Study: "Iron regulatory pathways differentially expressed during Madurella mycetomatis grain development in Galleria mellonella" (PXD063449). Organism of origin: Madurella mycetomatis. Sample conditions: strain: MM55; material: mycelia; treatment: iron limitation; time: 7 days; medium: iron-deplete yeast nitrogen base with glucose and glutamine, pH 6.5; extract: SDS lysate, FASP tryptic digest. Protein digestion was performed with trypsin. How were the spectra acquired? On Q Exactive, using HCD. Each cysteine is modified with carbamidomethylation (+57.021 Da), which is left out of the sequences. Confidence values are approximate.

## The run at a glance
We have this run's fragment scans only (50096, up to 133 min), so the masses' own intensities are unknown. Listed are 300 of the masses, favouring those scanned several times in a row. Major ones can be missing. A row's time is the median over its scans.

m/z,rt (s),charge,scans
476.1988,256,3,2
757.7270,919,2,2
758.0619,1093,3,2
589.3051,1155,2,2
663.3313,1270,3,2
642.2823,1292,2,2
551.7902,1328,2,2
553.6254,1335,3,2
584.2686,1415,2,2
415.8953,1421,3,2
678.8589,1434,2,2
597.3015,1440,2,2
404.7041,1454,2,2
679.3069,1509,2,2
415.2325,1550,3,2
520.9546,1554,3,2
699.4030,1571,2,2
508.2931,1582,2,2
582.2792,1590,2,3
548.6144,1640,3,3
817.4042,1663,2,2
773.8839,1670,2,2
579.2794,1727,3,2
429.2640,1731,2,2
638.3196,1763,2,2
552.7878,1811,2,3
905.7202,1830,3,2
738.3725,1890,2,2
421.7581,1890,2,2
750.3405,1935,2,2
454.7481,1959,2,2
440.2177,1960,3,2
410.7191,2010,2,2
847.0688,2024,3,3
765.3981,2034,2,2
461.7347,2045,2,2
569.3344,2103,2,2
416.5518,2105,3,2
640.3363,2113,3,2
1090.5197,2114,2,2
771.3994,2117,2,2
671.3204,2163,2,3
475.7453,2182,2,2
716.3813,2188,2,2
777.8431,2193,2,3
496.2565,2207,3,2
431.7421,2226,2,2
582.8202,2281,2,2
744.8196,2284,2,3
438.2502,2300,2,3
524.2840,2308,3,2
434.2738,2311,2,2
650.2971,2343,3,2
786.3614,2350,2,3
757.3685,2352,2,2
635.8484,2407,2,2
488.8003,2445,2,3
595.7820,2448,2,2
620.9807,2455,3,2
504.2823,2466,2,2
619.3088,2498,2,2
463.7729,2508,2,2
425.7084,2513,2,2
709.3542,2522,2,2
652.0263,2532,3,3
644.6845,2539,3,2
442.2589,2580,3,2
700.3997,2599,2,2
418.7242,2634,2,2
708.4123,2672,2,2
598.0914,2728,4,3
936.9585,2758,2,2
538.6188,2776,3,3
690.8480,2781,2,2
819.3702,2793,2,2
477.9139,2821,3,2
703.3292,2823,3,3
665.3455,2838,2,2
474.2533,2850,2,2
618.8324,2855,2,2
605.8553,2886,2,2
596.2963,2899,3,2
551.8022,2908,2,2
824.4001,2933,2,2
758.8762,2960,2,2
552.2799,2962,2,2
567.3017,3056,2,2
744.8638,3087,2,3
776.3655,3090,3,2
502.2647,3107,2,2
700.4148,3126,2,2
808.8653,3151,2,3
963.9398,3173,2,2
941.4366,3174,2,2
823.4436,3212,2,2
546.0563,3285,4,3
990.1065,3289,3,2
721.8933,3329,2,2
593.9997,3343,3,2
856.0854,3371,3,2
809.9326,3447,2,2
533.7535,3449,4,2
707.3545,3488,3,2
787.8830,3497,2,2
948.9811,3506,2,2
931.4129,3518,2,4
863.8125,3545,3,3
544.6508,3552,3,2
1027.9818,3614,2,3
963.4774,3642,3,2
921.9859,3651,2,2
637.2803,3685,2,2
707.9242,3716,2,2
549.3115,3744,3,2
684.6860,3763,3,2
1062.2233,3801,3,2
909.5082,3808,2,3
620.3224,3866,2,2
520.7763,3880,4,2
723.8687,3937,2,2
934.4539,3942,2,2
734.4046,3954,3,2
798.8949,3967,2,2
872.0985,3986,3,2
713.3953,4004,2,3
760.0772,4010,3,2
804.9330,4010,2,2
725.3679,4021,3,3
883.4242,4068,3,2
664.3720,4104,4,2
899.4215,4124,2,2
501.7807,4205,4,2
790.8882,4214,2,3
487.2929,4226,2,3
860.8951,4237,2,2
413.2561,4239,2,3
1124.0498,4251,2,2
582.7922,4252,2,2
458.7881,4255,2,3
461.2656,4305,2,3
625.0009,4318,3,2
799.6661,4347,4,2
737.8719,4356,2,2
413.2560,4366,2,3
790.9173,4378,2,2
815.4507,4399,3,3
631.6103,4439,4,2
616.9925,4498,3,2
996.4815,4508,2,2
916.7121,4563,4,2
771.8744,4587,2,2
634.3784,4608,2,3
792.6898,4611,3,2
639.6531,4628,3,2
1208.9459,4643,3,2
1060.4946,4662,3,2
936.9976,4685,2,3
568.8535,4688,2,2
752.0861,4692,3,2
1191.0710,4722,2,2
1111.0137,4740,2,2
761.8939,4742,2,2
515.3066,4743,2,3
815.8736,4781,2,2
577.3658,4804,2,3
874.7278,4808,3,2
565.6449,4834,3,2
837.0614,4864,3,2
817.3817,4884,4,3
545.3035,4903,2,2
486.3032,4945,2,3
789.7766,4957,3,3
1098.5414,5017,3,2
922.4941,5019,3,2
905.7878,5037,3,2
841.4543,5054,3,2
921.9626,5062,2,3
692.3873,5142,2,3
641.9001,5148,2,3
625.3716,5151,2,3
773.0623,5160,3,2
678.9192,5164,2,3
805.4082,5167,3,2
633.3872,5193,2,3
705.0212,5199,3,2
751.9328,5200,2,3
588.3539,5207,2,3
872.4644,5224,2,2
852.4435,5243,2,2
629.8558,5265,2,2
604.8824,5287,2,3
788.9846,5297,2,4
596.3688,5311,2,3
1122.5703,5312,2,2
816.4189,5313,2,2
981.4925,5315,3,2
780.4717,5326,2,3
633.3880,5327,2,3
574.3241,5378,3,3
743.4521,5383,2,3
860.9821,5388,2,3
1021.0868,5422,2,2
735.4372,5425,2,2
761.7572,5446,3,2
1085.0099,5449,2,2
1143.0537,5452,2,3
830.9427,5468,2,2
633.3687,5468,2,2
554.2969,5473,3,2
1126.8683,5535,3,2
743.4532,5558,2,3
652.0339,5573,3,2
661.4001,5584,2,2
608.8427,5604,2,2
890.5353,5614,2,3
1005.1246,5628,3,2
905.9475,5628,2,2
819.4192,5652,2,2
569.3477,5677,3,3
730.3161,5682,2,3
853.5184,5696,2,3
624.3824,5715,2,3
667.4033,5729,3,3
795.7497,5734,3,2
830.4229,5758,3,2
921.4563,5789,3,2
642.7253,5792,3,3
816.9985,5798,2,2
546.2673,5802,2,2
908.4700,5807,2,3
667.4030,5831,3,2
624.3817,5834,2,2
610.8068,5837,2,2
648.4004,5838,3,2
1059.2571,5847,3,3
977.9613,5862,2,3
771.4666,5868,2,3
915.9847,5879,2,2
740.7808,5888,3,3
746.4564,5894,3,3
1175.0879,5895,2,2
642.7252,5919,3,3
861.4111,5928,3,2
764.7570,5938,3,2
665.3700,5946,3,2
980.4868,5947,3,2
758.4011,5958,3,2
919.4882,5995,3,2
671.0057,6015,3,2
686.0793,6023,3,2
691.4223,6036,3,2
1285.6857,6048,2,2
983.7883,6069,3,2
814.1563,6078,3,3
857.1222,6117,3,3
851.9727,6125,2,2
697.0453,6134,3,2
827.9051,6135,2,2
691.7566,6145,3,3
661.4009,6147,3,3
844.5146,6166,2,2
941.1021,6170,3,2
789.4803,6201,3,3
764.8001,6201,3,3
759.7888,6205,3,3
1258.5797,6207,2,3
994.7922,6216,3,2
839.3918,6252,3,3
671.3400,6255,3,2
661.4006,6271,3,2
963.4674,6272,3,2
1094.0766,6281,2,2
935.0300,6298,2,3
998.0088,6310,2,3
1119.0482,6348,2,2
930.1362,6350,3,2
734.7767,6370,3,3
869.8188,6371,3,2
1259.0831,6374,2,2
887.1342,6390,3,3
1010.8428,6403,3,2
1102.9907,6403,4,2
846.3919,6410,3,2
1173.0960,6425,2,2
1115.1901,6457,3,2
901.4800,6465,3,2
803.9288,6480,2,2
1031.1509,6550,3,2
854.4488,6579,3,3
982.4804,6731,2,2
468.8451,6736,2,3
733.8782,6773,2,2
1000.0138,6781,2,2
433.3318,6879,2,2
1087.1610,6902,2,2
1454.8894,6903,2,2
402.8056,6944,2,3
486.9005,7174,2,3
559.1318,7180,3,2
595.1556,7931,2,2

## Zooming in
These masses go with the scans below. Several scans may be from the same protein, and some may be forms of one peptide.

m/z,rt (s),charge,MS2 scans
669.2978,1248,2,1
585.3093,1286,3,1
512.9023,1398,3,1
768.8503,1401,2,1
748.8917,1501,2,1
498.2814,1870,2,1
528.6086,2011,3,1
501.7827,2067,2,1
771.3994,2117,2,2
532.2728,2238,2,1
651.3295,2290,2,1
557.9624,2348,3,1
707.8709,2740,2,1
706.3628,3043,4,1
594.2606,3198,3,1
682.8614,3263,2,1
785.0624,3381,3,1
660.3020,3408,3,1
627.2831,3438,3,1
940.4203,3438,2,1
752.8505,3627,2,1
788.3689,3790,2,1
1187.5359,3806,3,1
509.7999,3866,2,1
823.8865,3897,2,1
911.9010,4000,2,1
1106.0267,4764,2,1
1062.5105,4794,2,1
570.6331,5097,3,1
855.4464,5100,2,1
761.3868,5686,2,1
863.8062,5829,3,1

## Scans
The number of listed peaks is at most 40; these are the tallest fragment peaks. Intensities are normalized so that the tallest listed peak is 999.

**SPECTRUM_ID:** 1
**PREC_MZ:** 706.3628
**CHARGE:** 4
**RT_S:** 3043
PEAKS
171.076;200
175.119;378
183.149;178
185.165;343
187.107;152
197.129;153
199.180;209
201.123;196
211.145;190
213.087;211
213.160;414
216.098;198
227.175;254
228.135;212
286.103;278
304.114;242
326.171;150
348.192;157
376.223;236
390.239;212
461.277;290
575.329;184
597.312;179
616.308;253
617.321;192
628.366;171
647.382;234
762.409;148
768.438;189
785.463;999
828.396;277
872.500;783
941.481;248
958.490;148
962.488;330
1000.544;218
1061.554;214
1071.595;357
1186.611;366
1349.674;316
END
Explained peaks: 785.46: y7; 872.50: y8; 175.12: y1; 1186.61: y11; 1071.60: b10; 1349.67: y12; 461.28: y4; 286.10: internal STD-H2O; 828.40: b8-NH3; 227.18: internal LI; 616.31: b6-NH3; 941.48: b9-NH3; 304.11: internal STD; 1000.54: y9; 228.14: internal LN; 213.09: internal PD; 199.18: internal LI-CO; 216.10: internal QS; 201.12: internal IS; 211.15: internal PL; 768.44: y7-NH3; 575.33: y5; 183.15: internal PL-CO; 326.17: internal PDL; 958.49: b9
Sequence: QGGVKYPDLISTDVYDAQSPLNTGKR, high

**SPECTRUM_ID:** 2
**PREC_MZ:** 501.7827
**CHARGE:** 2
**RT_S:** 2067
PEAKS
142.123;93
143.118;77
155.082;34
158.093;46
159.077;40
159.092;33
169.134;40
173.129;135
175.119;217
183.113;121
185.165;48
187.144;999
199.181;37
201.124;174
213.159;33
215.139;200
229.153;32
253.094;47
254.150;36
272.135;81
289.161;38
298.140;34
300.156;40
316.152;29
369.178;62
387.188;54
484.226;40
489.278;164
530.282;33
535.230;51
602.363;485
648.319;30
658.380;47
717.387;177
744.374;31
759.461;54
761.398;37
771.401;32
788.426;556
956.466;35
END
Explained peaks: 187.14: a2; 788.43: y7; 602.36: y5; 175.12: y1; 215.14: b2; 717.39: y6; 201.12: internal LS; 489.28: y4; 173.13: internal LS-CO; 183.11: internal LS-H2O; 272.14: y2-NH3; 387.19: internal ADLS; 158.09: y1-NH3; 300.16: internal IAD; 289.16: y2; 298.14: internal DLS-H2O; 771.40: y7-NH3; 316.15: internal DLS
Sequence: TIADLSINR, very high

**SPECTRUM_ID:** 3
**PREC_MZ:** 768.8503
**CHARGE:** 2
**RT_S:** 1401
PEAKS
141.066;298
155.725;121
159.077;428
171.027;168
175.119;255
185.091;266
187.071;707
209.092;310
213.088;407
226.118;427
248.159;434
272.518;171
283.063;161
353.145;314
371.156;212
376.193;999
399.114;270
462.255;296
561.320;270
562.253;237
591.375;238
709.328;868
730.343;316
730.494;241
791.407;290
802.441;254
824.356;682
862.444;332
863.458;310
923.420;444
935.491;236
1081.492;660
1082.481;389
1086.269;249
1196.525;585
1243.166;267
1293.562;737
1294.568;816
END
Explained peaks: 376.19: y3; 709.33: y6; 1294.57: y12 M+1; 1293.56: y12; 187.07: internal AD; 824.36: y7; 1081.49: y10; 1196.53: y11; 923.42: y8; 159.08: internal GT; 226.12: b2-H2O; 213.09: internal PD; 141.07: internal GT-H2O; 185.09: internal PD-CO; 175.12: y1; 562.25: y5; 371.16: internal PDGT
Sequence: DKPDGTVDFADSNR, very high

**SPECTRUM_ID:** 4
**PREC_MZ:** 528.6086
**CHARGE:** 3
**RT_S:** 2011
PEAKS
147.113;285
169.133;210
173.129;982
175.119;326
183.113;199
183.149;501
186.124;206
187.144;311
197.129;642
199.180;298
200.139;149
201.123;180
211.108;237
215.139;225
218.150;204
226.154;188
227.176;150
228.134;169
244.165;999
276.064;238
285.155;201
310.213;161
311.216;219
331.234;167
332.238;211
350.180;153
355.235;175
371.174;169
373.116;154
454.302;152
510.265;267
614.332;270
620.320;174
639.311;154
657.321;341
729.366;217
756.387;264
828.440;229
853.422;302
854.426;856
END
Explained peaks: 244.17: y2; 657.32: b7; 147.11: y1; 614.33: y5; 510.27: b6-H2O; 756.39: b8; 729.37: y6; 226.15: y2-H2O; 371.17: internal CPI; 373.12: internal DCP; 639.31: b7-H2O; 454.30: y4
Sequence: DGGGKIEVVDCPIPK, very high

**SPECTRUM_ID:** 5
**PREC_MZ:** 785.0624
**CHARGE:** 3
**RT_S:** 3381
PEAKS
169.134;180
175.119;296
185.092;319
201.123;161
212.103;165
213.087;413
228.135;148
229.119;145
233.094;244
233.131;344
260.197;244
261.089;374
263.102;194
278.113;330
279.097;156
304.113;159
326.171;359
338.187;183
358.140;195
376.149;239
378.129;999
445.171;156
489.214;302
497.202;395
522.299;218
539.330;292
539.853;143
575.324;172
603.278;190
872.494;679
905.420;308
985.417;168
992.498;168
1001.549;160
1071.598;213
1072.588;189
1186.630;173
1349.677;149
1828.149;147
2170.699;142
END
Relative to scan 1, the neutral mass is about 469.26 Da lighter. The peaks in common include scan 1's y1, y5, y8 and y12.
Explained peaks: 872.49: y8; 326.17: internal PDL; 233.13: a2; 905.42: b8; 175.12: y1; 376.15: b3; 1071.60: y10; 358.14: b3-H2O; 575.32: y5; 304.11: internal STD; 1349.68: y12
Sequence: YPDLISTDVYDAQSPLNTGKR, high

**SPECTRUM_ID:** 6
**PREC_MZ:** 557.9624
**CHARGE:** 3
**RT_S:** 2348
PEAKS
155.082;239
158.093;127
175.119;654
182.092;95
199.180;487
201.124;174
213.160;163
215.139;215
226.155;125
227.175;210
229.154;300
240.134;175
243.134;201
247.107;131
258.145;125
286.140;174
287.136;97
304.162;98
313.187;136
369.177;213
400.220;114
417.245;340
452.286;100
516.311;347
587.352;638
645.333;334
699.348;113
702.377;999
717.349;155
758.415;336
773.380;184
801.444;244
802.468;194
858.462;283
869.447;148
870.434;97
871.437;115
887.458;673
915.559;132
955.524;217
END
Explained peaks: 702.38: y6; 175.12: y1; 587.35: y5; 516.31: y4; 417.25: y3; 858.46: y8; 801.44: y7; 155.08: internal PG; 955.52: y9; 215.14: internal LE-CO; 369.18: internal PGVD; 243.13: internal LE; 240.13: b2-H2O; 286.14: internal VDA; 213.16: internal LV; 717.35: b6; 158.09: y1-NH3; 258.15: b2; 871.44: b8; 400.22: y3-NH3; 699.35: b6-H2O; 452.29: b4-H2O; 304.16: y2; 287.14: y2-NH3
Sequence: EKLVSCPGVDAVLER, very high

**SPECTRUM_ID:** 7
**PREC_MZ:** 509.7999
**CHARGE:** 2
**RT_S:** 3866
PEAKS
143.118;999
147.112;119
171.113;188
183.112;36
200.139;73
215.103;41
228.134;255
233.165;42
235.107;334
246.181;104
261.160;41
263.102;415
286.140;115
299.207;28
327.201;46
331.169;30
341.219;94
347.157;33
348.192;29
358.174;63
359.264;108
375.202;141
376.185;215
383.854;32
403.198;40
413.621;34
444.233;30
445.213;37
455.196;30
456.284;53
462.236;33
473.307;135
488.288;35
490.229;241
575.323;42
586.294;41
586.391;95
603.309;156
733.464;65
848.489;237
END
Explained peaks: 143.12: a2; 263.10: internal DF; 235.11: internal DF-CO; 228.13: internal LN; 490.23: internal DFLN; 848.49: y7; 376.19: internal DFL; 171.11: b2; 375.20: internal FLN; 473.31: y4; 147.11: y1; 286.14: b3; 359.26: y3; 246.18: y2; 586.39: y5; 341.22: internal LNL; 200.14: internal LN-CO; 733.46: y6; 456.28: y4-NH3; 327.20: internal NLV; 233.17: internal FL-CO; 215.10: internal VD; 261.16: internal FL; 488.29: internal FLNL
Sequence: AVDFLNLVK, very high

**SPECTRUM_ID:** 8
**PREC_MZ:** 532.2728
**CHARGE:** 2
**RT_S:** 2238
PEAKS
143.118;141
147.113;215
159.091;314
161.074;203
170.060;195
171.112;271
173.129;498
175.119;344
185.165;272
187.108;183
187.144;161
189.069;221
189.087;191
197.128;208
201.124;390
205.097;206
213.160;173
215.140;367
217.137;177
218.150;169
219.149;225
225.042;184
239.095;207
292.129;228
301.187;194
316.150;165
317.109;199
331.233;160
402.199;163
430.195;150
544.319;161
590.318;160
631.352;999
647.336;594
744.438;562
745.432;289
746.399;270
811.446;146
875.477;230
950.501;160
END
Explained peaks: 631.35: y5; 744.44: y6; 175.12: y1; 875.48: y7; 189.07: b2; 161.07: a2; 544.32: y4
Sequence: GMMLSLQQR, very high

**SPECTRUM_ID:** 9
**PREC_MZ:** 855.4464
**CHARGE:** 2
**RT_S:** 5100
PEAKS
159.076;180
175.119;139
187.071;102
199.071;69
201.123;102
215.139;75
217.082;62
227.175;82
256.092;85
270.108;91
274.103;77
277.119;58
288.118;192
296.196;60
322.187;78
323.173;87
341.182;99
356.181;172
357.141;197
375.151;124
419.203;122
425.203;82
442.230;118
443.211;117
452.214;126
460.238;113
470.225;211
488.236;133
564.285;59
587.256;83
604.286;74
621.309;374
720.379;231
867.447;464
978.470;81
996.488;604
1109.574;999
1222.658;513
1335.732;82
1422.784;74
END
Explained peaks: 1109.57: y9; 996.49: y8; 1222.66: y10; 867.45: y7; 621.31: y5; 720.38: y6; 470.23: b5-H2O; 357.14: b4-H2O; 288.12: b3; 159.08: b2; 175.12: y1; 488.24: b5; 375.15: b4; 419.20: y3-NH3; 460.24: a5; 201.12: internal SL; 187.07: internal GE; 270.11: b3-H2O; 256.09: internal GES-H2O; 227.18: internal LI; 1335.73: y11; 978.47: y8-H2O; 322.19: y2; 274.10: internal GES; 604.29: y5-NH3; 1422.78: y12; 199.07: internal ES-H2O; 217.08: internal ES; 564.29: y4; 277.12: internal EF
Sequence: TGESLIIEFVGQNFR, very high

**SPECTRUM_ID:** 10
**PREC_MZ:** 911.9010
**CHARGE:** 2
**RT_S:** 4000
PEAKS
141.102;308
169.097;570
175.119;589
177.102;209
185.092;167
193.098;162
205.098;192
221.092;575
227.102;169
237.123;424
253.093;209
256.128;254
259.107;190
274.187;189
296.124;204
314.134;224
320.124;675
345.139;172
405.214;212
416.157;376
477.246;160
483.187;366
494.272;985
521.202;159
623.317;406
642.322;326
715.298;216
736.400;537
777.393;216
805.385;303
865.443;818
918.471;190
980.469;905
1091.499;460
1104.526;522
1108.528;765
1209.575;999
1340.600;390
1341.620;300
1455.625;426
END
Explained peaks: 1209.58: y10; 494.27: y4; 980.47: y8; 865.44: y7; 1108.53: y9; 320.12: internal GFD; 175.12: y1; 221.09: b2; 736.40: y6; 1091.50: y9-NH3; 623.32: y5; 483.19: b4; 177.10: internal GF-CO; 205.10: internal GF; 274.19: y2; 345.14: internal TQD; 193.10: a2; 477.25: y4-NH3
Sequence: YGFDMTQDELEGYVR, very high

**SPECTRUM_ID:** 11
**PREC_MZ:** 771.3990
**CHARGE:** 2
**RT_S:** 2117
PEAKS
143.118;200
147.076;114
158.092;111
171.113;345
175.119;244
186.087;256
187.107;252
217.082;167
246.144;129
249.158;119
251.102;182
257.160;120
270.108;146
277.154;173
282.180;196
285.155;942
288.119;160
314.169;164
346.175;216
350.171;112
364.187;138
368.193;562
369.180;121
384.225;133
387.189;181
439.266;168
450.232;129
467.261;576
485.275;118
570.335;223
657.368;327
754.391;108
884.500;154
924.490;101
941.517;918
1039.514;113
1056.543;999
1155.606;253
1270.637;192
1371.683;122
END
Explained peaks: 1056.54: y11; 285.16: internal GLN; 941.52: y10; 171.11: b2; 657.37: y7; 1155.61: y12; 175.12: y1; 570.34: y6; 143.12: a2; 282.18: internal PAI; 1270.64: y13; 387.19: b4; 439.27: y4-NH3; 217.08: internal TD; 288.12: internal ATD; 884.50: y9; 270.11: internal ATD-H2O; 1371.68: y14; 369.18: b4-H2O; 1039.51: y11-NH3; 158.09: y1-NH3; 754.39: y8-NH3; 924.49: y10-NH3
Sequence: VATDVDGLNSGGPAIR, very high

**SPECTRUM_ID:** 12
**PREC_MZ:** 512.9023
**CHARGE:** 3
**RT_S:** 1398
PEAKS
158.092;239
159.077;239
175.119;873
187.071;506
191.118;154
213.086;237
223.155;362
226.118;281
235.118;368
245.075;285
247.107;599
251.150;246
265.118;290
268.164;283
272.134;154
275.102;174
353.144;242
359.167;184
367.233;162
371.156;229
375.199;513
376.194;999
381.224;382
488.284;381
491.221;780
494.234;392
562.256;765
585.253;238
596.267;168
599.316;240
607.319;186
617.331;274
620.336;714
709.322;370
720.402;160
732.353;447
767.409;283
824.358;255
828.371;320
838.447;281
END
Same neutral mass as scan 3, in a different charge state and at about the same time. Shared peaks include scan 3's y1, y3, y5, y6 and y7.
Explained peaks: 376.19: y3; 175.12: y1; 491.22: y4; 562.26: y5; 709.32: y6; 828.37: b8; 226.12: b2-H2O; 824.36: y7; 158.09: y1-NH3; 585.25: internal PDGTVD; 371.16: internal PDGT; 359.17: y3-NH3; 596.27: b6-H2O; 272.13: y2-NH3
Sequence: DKPDGTVDFADSNR, high
Probably co-isolated: HINELLKNPETNPYPHK (4+, m/z 511.77): 251.15: b2; 381.22: y3; 494.23: b4; 607.32: b5; 720.40: b6

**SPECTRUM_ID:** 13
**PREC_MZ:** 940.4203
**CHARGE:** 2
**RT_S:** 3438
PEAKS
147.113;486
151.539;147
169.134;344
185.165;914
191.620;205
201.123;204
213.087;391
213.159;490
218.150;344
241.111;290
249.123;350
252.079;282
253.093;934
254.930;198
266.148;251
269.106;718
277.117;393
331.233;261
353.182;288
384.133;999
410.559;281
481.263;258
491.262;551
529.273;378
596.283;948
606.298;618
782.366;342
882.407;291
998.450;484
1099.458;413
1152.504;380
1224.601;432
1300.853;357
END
Explained peaks: 384.13: internal MHD; 596.28: b5; 253.09: internal HD; 185.17: a2; 269.11: internal MH; 606.30: y5; 491.26: y4; 213.16: b2; 147.11: y1; 998.45: b8; 277.12: internal EF; 249.12: internal EF-CO; 218.15: y2; 782.37: b6; 882.41: y7; 241.11: internal MH-CO; 331.23: y3; 481.26: b4; 201.12: y2-NH3
Sequence: VIMHDWSEFEDCLAK, very high

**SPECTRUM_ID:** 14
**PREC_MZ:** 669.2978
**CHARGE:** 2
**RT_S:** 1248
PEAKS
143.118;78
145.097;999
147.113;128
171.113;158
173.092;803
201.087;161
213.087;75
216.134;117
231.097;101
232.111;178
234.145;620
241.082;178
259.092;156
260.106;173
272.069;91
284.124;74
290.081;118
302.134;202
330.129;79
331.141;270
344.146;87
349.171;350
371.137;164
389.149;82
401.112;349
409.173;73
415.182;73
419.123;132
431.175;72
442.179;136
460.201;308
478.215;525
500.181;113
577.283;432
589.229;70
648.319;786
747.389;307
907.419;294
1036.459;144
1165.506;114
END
Explained peaks: 145.10: a2; 173.09: b2; 648.32: y6; 234.15: y2; 478.22: y4; 577.28: y5; 349.17: y3; 401.11: internal EEC-H2O; 460.20: y4-H2O; 747.39: y7; 907.42: y8; 331.14: internal CVA; 302.13: b3; 241.08: internal EE-H2O; 232.11: internal CV-CO; 260.11: internal CV; 371.14: internal ECV-H2O; 201.09: internal AE; 171.11: internal VA; 259.09: internal EE; 1036.46: y9; 419.12: internal EEC; 147.11: y1; 290.08: internal EC; 216.13: y2-H2O; 1165.51: y10; 231.10: internal EE-CO; 272.07: internal EC-H2O; 344.15: internal VED; 389.15: internal ECV; 330.13: internal AEE; 143.12: internal VA-CO; 284.12: b3-H2O; 415.18: internal AVED; 431.18: b4
Sequence: TAEECVAVEDSK, very high

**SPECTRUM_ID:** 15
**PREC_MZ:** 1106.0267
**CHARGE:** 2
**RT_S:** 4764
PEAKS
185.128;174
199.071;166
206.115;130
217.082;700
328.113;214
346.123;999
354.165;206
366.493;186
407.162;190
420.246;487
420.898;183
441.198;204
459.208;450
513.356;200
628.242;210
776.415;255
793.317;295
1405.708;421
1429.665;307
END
Explained peaks: 346.12: b3; 217.08: b2; 420.25: y4; 459.21: b4; 1405.71: y13; 776.42: y7; 328.11: b3-H2O; 441.20: b4-H2O; 185.13: internal LA; 199.07: b2-H2O
Sequence: SEELAFEGCADLINEITTAK, high

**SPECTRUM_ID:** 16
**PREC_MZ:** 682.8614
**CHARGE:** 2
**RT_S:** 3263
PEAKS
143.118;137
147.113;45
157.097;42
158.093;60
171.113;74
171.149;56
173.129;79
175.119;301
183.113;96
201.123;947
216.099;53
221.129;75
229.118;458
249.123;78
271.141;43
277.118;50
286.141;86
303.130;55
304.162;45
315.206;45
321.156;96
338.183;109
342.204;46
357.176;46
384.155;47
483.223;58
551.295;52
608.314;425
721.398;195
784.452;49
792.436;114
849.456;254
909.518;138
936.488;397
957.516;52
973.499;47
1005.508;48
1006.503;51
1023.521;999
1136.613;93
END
Explained peaks: 1023.52: y10; 201.12: a2; 229.12: b2; 608.31: y5; 936.49: y9; 175.12: y1; 849.46: y8; 721.40: y6; 143.12: internal IG-CO; 792.44: y7; 338.18: y2; 321.16: y2-NH3; 1136.61: y11; 171.11: internal IG; 158.09: y1-NH3; 303.13: internal SSGA; 216.10: internal SGA; 551.30: y4; 1006.50: y10-NH3; 1005.51: y10-H2O; 342.20: b3; 271.14: internal GNV
Sequence: DLISSGAIGNVYR, very high

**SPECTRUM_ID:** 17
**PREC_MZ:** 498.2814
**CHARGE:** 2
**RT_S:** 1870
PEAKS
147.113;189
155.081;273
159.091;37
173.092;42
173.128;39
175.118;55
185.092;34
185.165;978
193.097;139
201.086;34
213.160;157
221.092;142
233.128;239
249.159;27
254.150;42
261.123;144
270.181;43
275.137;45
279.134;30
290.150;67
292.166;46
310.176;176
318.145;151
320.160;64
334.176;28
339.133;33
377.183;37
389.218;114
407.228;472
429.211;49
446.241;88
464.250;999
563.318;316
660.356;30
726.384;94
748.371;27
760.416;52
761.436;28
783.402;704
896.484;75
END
Explained peaks: 464.25: y4; 185.17: a2; 783.40: y7; 407.23: y3; 563.32: y5; 155.08: internal GP; 233.13: internal PY-CO; 147.11: y1; 310.18: y2; 213.16: b2; 318.15: internal GPY; 261.12: internal PY; 221.09: internal GY; 193.10: internal GY-CO; 389.22: y3-H2O; 726.38: y6; 446.24: y4-H2O; 896.48: y8; 320.16: internal GYV; 292.17: y2-H2O; 270.18: b3; 254.15: internal VGP; 377.18: internal GYVG; 334.18: internal IGY
Sequence: VIGYVGPYK, very high

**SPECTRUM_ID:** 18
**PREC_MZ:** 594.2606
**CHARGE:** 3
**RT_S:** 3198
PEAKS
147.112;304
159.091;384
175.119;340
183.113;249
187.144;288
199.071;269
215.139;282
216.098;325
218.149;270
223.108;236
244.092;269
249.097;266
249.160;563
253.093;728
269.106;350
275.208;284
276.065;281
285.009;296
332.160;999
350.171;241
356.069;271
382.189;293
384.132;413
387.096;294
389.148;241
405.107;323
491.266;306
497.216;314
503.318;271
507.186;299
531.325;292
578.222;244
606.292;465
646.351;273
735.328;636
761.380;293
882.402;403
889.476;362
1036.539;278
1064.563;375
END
Relative to scan 13, the neutral mass is about 99.07 Da lighter. Recurring here: scan 13's y1, y2, y4, y5 and y7. Moved by the same mass: that scan's b4 to 382.19 (b3 here), b5 to 497.22 (b4 here).
Explained peaks: 735.33: y6; 606.29: y5; 384.13: internal MHD; 882.40: y7; 159.09: immonium W; 405.11: internal EDC; 497.22: b4; 491.27: y4; 147.11: y1; 387.10: internal EDC-H2O; 382.19: b3; 218.15: y2; 389.15: internal DCL
Sequence: IMHDWSEFEDCLAK, very high

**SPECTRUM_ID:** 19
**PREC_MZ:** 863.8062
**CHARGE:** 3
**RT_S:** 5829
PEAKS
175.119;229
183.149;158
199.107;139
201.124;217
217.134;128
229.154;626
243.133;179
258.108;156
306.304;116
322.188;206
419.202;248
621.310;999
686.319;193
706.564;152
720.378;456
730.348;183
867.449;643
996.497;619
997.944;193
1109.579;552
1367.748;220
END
Relative to scan 9, this peptide measures about 879.52 Da heavier. Recurring here: scan 9's y1, y2, y5, y6, y7, y8 and y9. Moved by the same mass: scan 9's b5 to 1367.75 (b13 here).
Explained peaks: 621.31: y5; 867.45: y7; 996.50: y8; 1109.58: y9; 720.38: y6; 419.20: y3-NH3; 175.12: y1; 1367.75: b13; 201.12: internal SL; 322.19: y2; 243.13: internal IE; 199.11: internal PT
Sequence: KVPLPTPFTGESLIIEFVGQNFR, high

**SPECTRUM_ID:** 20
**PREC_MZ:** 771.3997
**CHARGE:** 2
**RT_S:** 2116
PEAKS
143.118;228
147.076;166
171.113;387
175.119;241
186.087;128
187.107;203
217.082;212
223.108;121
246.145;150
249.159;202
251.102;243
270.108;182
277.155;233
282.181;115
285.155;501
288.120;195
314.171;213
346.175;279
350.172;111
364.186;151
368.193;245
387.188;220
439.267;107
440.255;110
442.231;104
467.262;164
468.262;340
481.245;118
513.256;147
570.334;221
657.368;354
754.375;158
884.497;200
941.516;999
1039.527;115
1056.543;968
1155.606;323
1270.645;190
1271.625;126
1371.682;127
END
Same precursor as scan 11 and at about the same time. Shared peaks include scan 11's y6, y7, y9, y10, y11, y12, y13 and y14.
Explained peaks: 941.52: y10; 1056.54: y11; 285.16: internal GLN; 171.11: b2; 657.37: y7; 1155.61: y12; 175.12: y1; 143.12: a2; 570.33: y6; 387.19: b4; 217.08: internal TD; 884.50: y9; 288.12: internal ATD; 1270.65: y13; 270.11: internal ATD-H2O; 1371.68: y14; 282.18: internal PAI; 439.27: y4-NH3
Sequence: VATDVDGLNSGGPAIR, very high

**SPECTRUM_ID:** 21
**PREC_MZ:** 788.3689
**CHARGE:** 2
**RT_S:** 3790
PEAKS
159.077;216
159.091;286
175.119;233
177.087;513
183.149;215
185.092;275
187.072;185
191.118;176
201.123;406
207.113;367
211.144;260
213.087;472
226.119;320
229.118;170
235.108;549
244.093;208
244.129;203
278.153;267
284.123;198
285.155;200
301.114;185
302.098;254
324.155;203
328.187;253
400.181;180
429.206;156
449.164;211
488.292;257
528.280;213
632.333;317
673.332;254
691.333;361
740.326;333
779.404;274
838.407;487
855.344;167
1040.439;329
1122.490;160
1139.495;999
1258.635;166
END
Explained peaks: 1139.50: b10; 177.09: y2; 838.41: b7; 691.33: b6; 673.33: b6-H2O; 302.10: internal GED; 159.08: y2-H2O; 528.28: b5; 449.16: internal FGED; 324.16: y3; 285.16: b3; 301.11: internal GQD; 400.18: b4; 429.21: internal GQDK
Sequence: VGQDKYFGEDIFSA, very high

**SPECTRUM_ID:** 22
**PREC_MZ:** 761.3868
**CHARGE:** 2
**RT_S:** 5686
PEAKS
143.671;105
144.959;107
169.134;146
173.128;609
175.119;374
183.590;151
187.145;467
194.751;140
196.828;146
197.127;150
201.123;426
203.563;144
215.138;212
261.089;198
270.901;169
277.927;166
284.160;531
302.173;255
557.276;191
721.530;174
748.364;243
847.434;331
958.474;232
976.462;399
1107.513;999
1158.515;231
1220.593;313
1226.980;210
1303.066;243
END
Explained peaks: 1107.51: y9; 173.13: a2; 284.16: b3-H2O; 187.15: internal IT-CO; 201.12: b2; 976.46: y8; 175.12: y1; 847.43: y7; 1220.59: y10; 302.17: b3; 748.36: y6; 958.47: y8-H2O; 215.14: internal IT; 261.09: internal ME; 197.13: internal IT-H2O
Sequence: SITIMEVMEEALR, very high

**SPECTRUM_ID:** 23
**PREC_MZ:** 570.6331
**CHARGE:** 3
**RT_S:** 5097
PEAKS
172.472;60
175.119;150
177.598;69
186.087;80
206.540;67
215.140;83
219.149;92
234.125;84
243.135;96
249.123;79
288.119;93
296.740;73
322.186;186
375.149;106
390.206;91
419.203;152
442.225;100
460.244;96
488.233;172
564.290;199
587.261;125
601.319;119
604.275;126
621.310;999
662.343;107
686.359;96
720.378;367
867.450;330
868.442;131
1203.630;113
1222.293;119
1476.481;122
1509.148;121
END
Same neutral mass as scan 9, at another charge and at about the same time. Shared peaks include scan 9's b4, b5, y1, y2, y4, y5, y6 and y7.
Explained peaks: 621.31: y5; 720.38: y6; 867.45: y7; 564.29: y4; 322.19: y2; 488.23: b5; 419.20: y3-NH3; 175.12: y1; 604.28: y5-NH3; 601.32: b6; 375.15: b4; 243.14: internal IE; 288.12: b3; 215.14: internal IE-CO; 186.09: internal GQ
Sequence: TGESLIIEFVGQNFR, very high

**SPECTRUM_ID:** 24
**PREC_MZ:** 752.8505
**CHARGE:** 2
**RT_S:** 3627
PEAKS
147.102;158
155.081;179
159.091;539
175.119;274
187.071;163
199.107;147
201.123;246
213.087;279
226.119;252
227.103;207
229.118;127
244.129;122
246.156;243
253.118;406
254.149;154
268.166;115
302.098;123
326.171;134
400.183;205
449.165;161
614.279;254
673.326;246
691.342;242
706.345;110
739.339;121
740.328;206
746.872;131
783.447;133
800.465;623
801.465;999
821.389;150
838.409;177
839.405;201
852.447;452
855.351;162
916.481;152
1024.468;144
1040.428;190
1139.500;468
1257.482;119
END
Relative to scan 21, this peptide measures about 71.04 Da lighter. Recurring here: scan 21's b4, b6, b7 and b10. Moved by the same mass: that scan's y3 to 253.12 (y2 here).
Explained peaks: 1139.50: b10; 253.12: y2; 673.33: b6-H2O; 691.34: b6; 400.18: b4; 838.41: b7; 449.17: internal FGED; 821.39: b7-NH3; 1024.47: b9; 302.10: internal GED
Sequence: VGQDKYFGEDIFS, very high

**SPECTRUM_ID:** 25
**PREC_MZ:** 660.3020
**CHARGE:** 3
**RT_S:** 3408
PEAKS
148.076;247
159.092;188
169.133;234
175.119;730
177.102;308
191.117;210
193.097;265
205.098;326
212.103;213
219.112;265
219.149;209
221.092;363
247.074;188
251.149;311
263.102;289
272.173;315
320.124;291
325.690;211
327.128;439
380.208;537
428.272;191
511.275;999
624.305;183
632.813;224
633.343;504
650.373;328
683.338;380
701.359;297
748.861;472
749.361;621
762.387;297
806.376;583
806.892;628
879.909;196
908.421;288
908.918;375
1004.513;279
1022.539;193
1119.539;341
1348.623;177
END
Relative to scan 10, this peptide measures about 156.10 Da heavier. The peaks in common include that scan's b2 and y1. Moved by the same mass: that scan's y4 to 650.37 (y5 here).
Explained peaks: 511.28: y8 2+; 175.12: y1; 749.36: y12 2+ M+1; 806.38: y13 2+; 633.34: y5-NH3; 748.86: y12 2+; 683.34: y11 2+; 908.92: y15 2+ M+1; 221.09: b2; 1119.54: y9-NH3; 650.37: y5; 205.10: internal GF; 177.10: internal GF-CO; 762.39: y6-NH3; 320.12: internal GFD; 263.10: internal FD; 908.42: y15 2+; 1004.51: y8-NH3; 193.10: a2; 632.81: y10 2+; 325.69: y5 2+; 879.91: y14 2+; 247.07: internal DM; 624.31: y10-NH3 2+
Sequence: YGFDMTQDELEGYVRR, very high

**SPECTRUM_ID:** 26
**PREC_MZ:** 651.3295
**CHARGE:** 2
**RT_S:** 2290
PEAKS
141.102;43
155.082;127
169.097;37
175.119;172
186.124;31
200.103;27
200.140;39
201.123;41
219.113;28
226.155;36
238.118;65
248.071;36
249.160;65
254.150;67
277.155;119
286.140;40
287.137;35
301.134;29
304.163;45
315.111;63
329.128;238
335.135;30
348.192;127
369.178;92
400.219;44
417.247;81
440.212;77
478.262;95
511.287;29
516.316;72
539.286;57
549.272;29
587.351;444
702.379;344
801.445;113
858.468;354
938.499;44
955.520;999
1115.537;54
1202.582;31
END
Relative to scan 6, the neutral mass is about 370.22 Da lighter. Recurring here: scan 6's y2, y3, y4, y5, y6, y7, y8 and y9.
Explained peaks: 955.52: y9; 587.35: y5; 858.47: y8; 702.38: y6; 329.13: b3-H2O; 175.12: y1; 155.08: internal PG; 801.45: y7; 478.26: y9 2+; 369.18: internal PGVD; 417.25: y3; 440.21: internal PGVDA; 516.32: y4; 254.15: internal PGV; 315.11: internal CPG; 539.29: internal PGVDAV; 304.16: y2; 938.50: y9-NH3; 400.22: y3-NH3; 286.14: internal VDA; 169.10: b2-H2O; 248.07: internal SC; 287.14: y2-NH3; 1202.58: y11; 549.27: y10-H2O 2+
Sequence: VSCPGVDAVLER, very high

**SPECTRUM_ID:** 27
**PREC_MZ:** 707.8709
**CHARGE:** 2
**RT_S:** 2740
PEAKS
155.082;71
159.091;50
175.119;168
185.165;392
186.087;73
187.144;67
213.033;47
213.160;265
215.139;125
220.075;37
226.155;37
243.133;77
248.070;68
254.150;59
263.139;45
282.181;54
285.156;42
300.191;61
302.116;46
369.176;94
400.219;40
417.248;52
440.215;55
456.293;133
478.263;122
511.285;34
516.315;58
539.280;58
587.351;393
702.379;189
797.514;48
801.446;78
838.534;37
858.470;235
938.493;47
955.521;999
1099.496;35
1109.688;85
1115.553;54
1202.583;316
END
Against scan 26, this peptide measures about 113.08 Da heavier. The peaks in common include scan 26's y4, y5, y6, y7, y8, y9, y9 2+ and y11.
Explained peaks: 955.52: y9; 587.35: y5; 185.17: a2; 1202.58: y11; 213.16: b2; 858.47: y8; 702.38: y6; 175.12: y1; 215.14: internal LE-CO; 478.26: y9 2+; 369.18: internal PGVD; 801.45: y7; 243.13: internal LE; 155.08: internal PG; 248.07: internal SC; 300.19: b3; 254.15: internal PGV; 539.28: internal PGVDAV; 516.32: y4; 440.22: internal PGVDA; 282.18: b3-H2O; 1115.55: y10; 417.25: y3; 938.49: y9-NH3; 400.22: y3-NH3; 220.08: internal SC-CO
Sequence: LVSCPGVDAVLER, very high

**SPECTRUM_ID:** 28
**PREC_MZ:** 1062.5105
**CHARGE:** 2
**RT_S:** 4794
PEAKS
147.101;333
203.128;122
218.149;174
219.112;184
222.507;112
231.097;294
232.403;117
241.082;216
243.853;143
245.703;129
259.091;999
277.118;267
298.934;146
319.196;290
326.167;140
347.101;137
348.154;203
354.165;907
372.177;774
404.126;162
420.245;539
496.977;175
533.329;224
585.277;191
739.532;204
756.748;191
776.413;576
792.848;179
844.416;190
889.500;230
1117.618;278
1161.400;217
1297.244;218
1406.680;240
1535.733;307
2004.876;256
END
Compared with scan 15, the neutral mass is about 87.03 Da lighter. The peaks in common include scan 15's y4 and y7. Shifted by that mass: scan 15's b3 to 259.09 (b2 here), b4 to 372.18 (b3 here).
Explained peaks: 259.09: b2; 354.17: b3-H2O; 372.18: b3; 776.41: y7; 420.25: y4; 231.10: a2; 319.20: y3; 1117.62: y10; 277.12: internal FE; 889.50: y8; 533.33: y5; 241.08: b2-H2O; 348.15: internal AFE; 219.11: internal AF; 218.15: y2; 404.13: internal GCAD; 347.10: internal EGC
Sequence: EELAFEGCADLINEITTAK, very high

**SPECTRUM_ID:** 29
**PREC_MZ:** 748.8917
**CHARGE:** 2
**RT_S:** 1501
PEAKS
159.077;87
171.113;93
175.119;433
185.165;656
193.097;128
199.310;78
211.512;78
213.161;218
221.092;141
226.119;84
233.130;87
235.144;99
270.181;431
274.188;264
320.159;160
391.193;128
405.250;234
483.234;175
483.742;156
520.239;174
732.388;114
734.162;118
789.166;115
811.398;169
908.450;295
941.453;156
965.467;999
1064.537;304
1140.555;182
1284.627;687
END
Against scan 17, the neutral mass is about 501.22 Da heavier. Recurring here: that scan's b2 and b3. Shifted by that mass: scan 17's y2 to 811.40 (y6 here), y3 to 908.45 (y7 here), y4 to 965.47 (y8 here), y5 to 1064.54 (y9 here), y7 to 1284.63 (y11 here).
Explained peaks: 965.47: y8; 1284.63: y11; 185.17: a2; 175.12: y1; 270.18: b3; 1064.54: y9; 908.45: y7; 213.16: b2; 483.23: y8 2+; 520.24: y4; 811.40: y6; 320.16: internal GYV; 221.09: internal GY; 193.10: internal GY-CO; 391.19: y3; 171.11: internal IG
Sequence: VIGYVGPYKESER, very high

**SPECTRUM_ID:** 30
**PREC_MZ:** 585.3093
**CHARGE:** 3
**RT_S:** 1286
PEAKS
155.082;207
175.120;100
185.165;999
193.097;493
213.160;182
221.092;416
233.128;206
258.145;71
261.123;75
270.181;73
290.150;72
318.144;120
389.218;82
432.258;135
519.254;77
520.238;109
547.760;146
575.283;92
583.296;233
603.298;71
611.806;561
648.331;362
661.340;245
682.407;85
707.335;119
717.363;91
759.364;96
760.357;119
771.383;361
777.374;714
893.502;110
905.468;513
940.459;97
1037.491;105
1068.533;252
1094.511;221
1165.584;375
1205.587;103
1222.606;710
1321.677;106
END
Compared with scan 29, this peptide measures about 257.14 Da heavier. Shared peaks include that scan's b2 and b3. Moved by the same mass: scan 29's y1 to 432.26 (y3 here), y3 to 648.33 (y5 here), y4 to 777.37 (y6 here), y6 to 1068.53 (y8 here), y7 to 1165.58 (y9 here).
Explained peaks: 185.17: a2; 777.37: y6; 1222.61: y10; 611.81: y10 2+; 905.47: y7; 193.10: internal GY-CO; 221.09: internal GY; 1165.58: y9; 648.33: y5; 771.38: y13 2+; 1068.53: y8; 661.34: y11 2+; 583.30: y9 2+; 155.08: internal GP; 233.13: internal PY-CO; 213.16: b2; 432.26: y3; 318.14: internal GPY; 1321.68: y11; 1205.59: y10-NH3; 759.36: y6-H2O; 389.22: internal PYK; 261.12: internal PY; 270.18: b3; 258.15: y2-H2O; 603.30: y10-NH3 2+
Sequence: VIGYVGPYKESEREK, very high

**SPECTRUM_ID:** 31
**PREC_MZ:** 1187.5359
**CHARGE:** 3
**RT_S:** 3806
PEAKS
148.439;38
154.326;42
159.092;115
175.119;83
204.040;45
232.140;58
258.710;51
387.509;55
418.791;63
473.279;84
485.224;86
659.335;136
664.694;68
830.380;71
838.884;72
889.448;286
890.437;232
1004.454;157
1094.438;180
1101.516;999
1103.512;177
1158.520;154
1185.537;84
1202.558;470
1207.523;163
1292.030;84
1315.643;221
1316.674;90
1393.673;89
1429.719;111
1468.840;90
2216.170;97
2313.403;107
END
Explained peaks: nothing assigned
Sequence: not identified

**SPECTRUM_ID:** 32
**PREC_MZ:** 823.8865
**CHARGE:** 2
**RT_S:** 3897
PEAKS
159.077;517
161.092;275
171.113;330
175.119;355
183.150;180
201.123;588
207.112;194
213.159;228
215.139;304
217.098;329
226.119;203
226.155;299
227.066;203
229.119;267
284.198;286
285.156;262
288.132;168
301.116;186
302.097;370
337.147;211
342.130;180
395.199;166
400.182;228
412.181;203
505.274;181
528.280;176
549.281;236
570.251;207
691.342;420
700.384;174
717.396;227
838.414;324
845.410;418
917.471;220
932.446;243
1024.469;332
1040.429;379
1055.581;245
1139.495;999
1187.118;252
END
Relative to scan 21, the neutral mass is about 71.04 Da heavier. Shared peaks include scan 21's b3, b4, b5, b6, b7 and b10. Moved by the same mass: that scan's y3 to 395.20 (y4 here).
Explained peaks: 1139.50: b10; 691.34: b6; 302.10: internal GED; 1024.47: b9; 838.41: b7; 161.09: y2; 285.16: b3; 400.18: b4; 570.25: b10 2+; 301.12: internal GQD; 528.28: b5; 395.20: y4
Sequence: VGQDKYFGEDIFSAA, very high

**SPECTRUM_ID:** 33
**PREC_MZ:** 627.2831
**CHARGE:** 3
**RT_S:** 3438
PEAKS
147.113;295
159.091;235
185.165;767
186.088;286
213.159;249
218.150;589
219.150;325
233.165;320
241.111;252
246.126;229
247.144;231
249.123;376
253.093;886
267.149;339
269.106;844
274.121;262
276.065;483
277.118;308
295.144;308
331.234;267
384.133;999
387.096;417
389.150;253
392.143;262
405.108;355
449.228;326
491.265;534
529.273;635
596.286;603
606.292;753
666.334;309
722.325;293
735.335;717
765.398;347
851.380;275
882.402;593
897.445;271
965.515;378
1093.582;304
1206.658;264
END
Same neutral mass as scan 13, at another charge and at about the same time. The peaks in common include that scan's b2, b5, y1, y2, y3, y4, y5 and y7.
Explained peaks: 384.13: internal MHD; 185.17: a2; 606.29: y5; 735.34: y6; 596.29: b5; 882.40: y7; 218.15: y2; 491.27: y4; 387.10: internal EDC-H2O; 405.11: internal EDC; 147.11: y1; 851.38: b7-H2O; 331.23: y3; 392.14: internal FED; 389.15: internal DCL; 213.16: b2; 159.09: immonium W
Sequence: VIMHDWSEFEDCLAK, very high

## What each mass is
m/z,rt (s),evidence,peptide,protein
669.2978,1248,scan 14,TAEECVAVEDSK,6-phosphogluconate phosphatase (A0A175WB32)
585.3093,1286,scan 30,VIGYVGPYKESEREK,6-phosphogluconate phosphatase (A0A175WB32)
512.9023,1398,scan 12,DKPDGTVDFADSNR,"D-xylose 1-dehydrogenase (NADP(+), D-xylono-1,5-lactone-forming) (A0A175VXA6)"
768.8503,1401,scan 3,DKPDGTVDFADSNR,"D-xylose 1-dehydrogenase (NADP(+), D-xylono-1,5-lactone-forming) (A0A175VXA6)"
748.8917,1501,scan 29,VIGYVGPYKESER,6-phosphogluconate phosphatase (A0A175WB32)
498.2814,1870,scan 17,VIGYVGPYK,6-phosphogluconate phosphatase (A0A175WB32)
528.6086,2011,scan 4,DGGGKIEVVDCPIPK,"D-xylose 1-dehydrogenase (NADP(+), D-xylono-1,5-lactone-forming) (A0A175VXA6)"
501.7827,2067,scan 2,TIADLSINR,"D-xylose 1-dehydrogenase (NADP(+), D-xylono-1,5-lactone-forming) (A0A175VXA6)"
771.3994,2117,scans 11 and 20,VATDVDGLNSGGPAIR,"D-xylose 1-dehydrogenase (NADP(+), D-xylono-1,5-lactone-forming) (A0A175VXA6)"
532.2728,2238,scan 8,GMMLSLQQR,6-phosphogluconate phosphatase (A0A175WB32)
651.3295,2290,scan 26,VSCPGVDAVLER,6-phosphogluconate phosphatase (A0A175WB32)
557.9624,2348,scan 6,EKLVSCPGVDAVLER,6-phosphogluconate phosphatase (A0A175WB32)
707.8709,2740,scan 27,LVSCPGVDAVLER,6-phosphogluconate phosphatase (A0A175WB32)
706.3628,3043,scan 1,QGGVKYPDLISTDVYDAQSPLNTGKR,"D-xylose 1-dehydrogenase (NADP(+), D-xylono-1,5-lactone-forming) (A0A175VXA6)"
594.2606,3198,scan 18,IMHDWSEFEDCLAK,6-phosphogluconate phosphatase (A0A175WB32)
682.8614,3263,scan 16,DLISSGAIGNVYR,"D-xylose 1-dehydrogenase (NADP(+), D-xylono-1,5-lactone-forming) (A0A175VXA6)"
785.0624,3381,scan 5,YPDLISTDVYDAQSPLNTGKR,"D-xylose 1-dehydrogenase (NADP(+), D-xylono-1,5-lactone-forming) (A0A175VXA6)"
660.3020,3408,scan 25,YGFDMTQDELEGYVRR,6-phosphogluconate phosphatase (A0A175WB32)
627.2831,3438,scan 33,VIMHDWSEFEDCLAK,6-phosphogluconate phosphatase (A0A175WB32)
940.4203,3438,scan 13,VIMHDWSEFEDCLAK,6-phosphogluconate phosphatase (A0A175WB32)
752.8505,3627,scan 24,VGQDKYFGEDIFS,6-phosphogluconate phosphatase (A0A175WB32)
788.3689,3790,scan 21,VGQDKYFGEDIFSA,6-phosphogluconate phosphatase (A0A175WB32)
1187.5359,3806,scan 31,no label,-
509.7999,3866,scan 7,AVDFLNLVK,"D-xylose 1-dehydrogenase (NADP(+), D-xylono-1,5-lactone-forming) (A0A175VXA6)"
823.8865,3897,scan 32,VGQDKYFGEDIFSAA,6-phosphogluconate phosphatase (A0A175WB32)
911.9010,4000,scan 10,YGFDMTQDELEGYVR,6-phosphogluconate phosphatase (A0A175WB32)
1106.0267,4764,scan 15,SEELAFEGCADLINEITTAK,6-phosphogluconate phosphatase (A0A175WB32)
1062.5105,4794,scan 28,EELAFEGCADLINEITTAK,6-phosphogluconate phosphatase (A0A175WB32)
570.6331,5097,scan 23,TGESLIIEFVGQNFR,6-phosphogluconate phosphatase (A0A175WB32)
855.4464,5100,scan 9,TGESLIIEFVGQNFR,6-phosphogluconate phosphatase (A0A175WB32)
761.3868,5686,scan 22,SITIMEVMEEALR,"D-xylose 1-dehydrogenase (NADP(+), D-xylono-1,5-lactone-forming) (A0A175VXA6)"
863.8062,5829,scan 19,KVPLPTPFTGESLIIEFVGQNFR,6-phosphogluconate phosphatase (A0A175WB32)

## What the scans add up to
- Scans 1, 2, 3, 4, 5, 7, 11, 12, 16, 20 and 22: 9 peptides of D-xylose 1-dehydrogenase (NADP(+), D-xylono-1,5-lactone-forming) (MMYC01_206926, A0A175VXA6). These scans cover residues 55-63, 153-188, 264-279, 305-319 and 355-393 of its 393 residues.
- Scans 6, 8, 9, 10, 13, 14, 15, 17, 18, 19, 21, 23, 24, 25, 26, 27, 28, 29, 30, 32 and 33: 19 peptides of 6-phosphogluconate phosphatase (MMYC01_203546, A0A175WB32). These scans cover residues 18-85, 96-110, 137-151, 176-187, 200-214 and 226-240 of its 246 residues.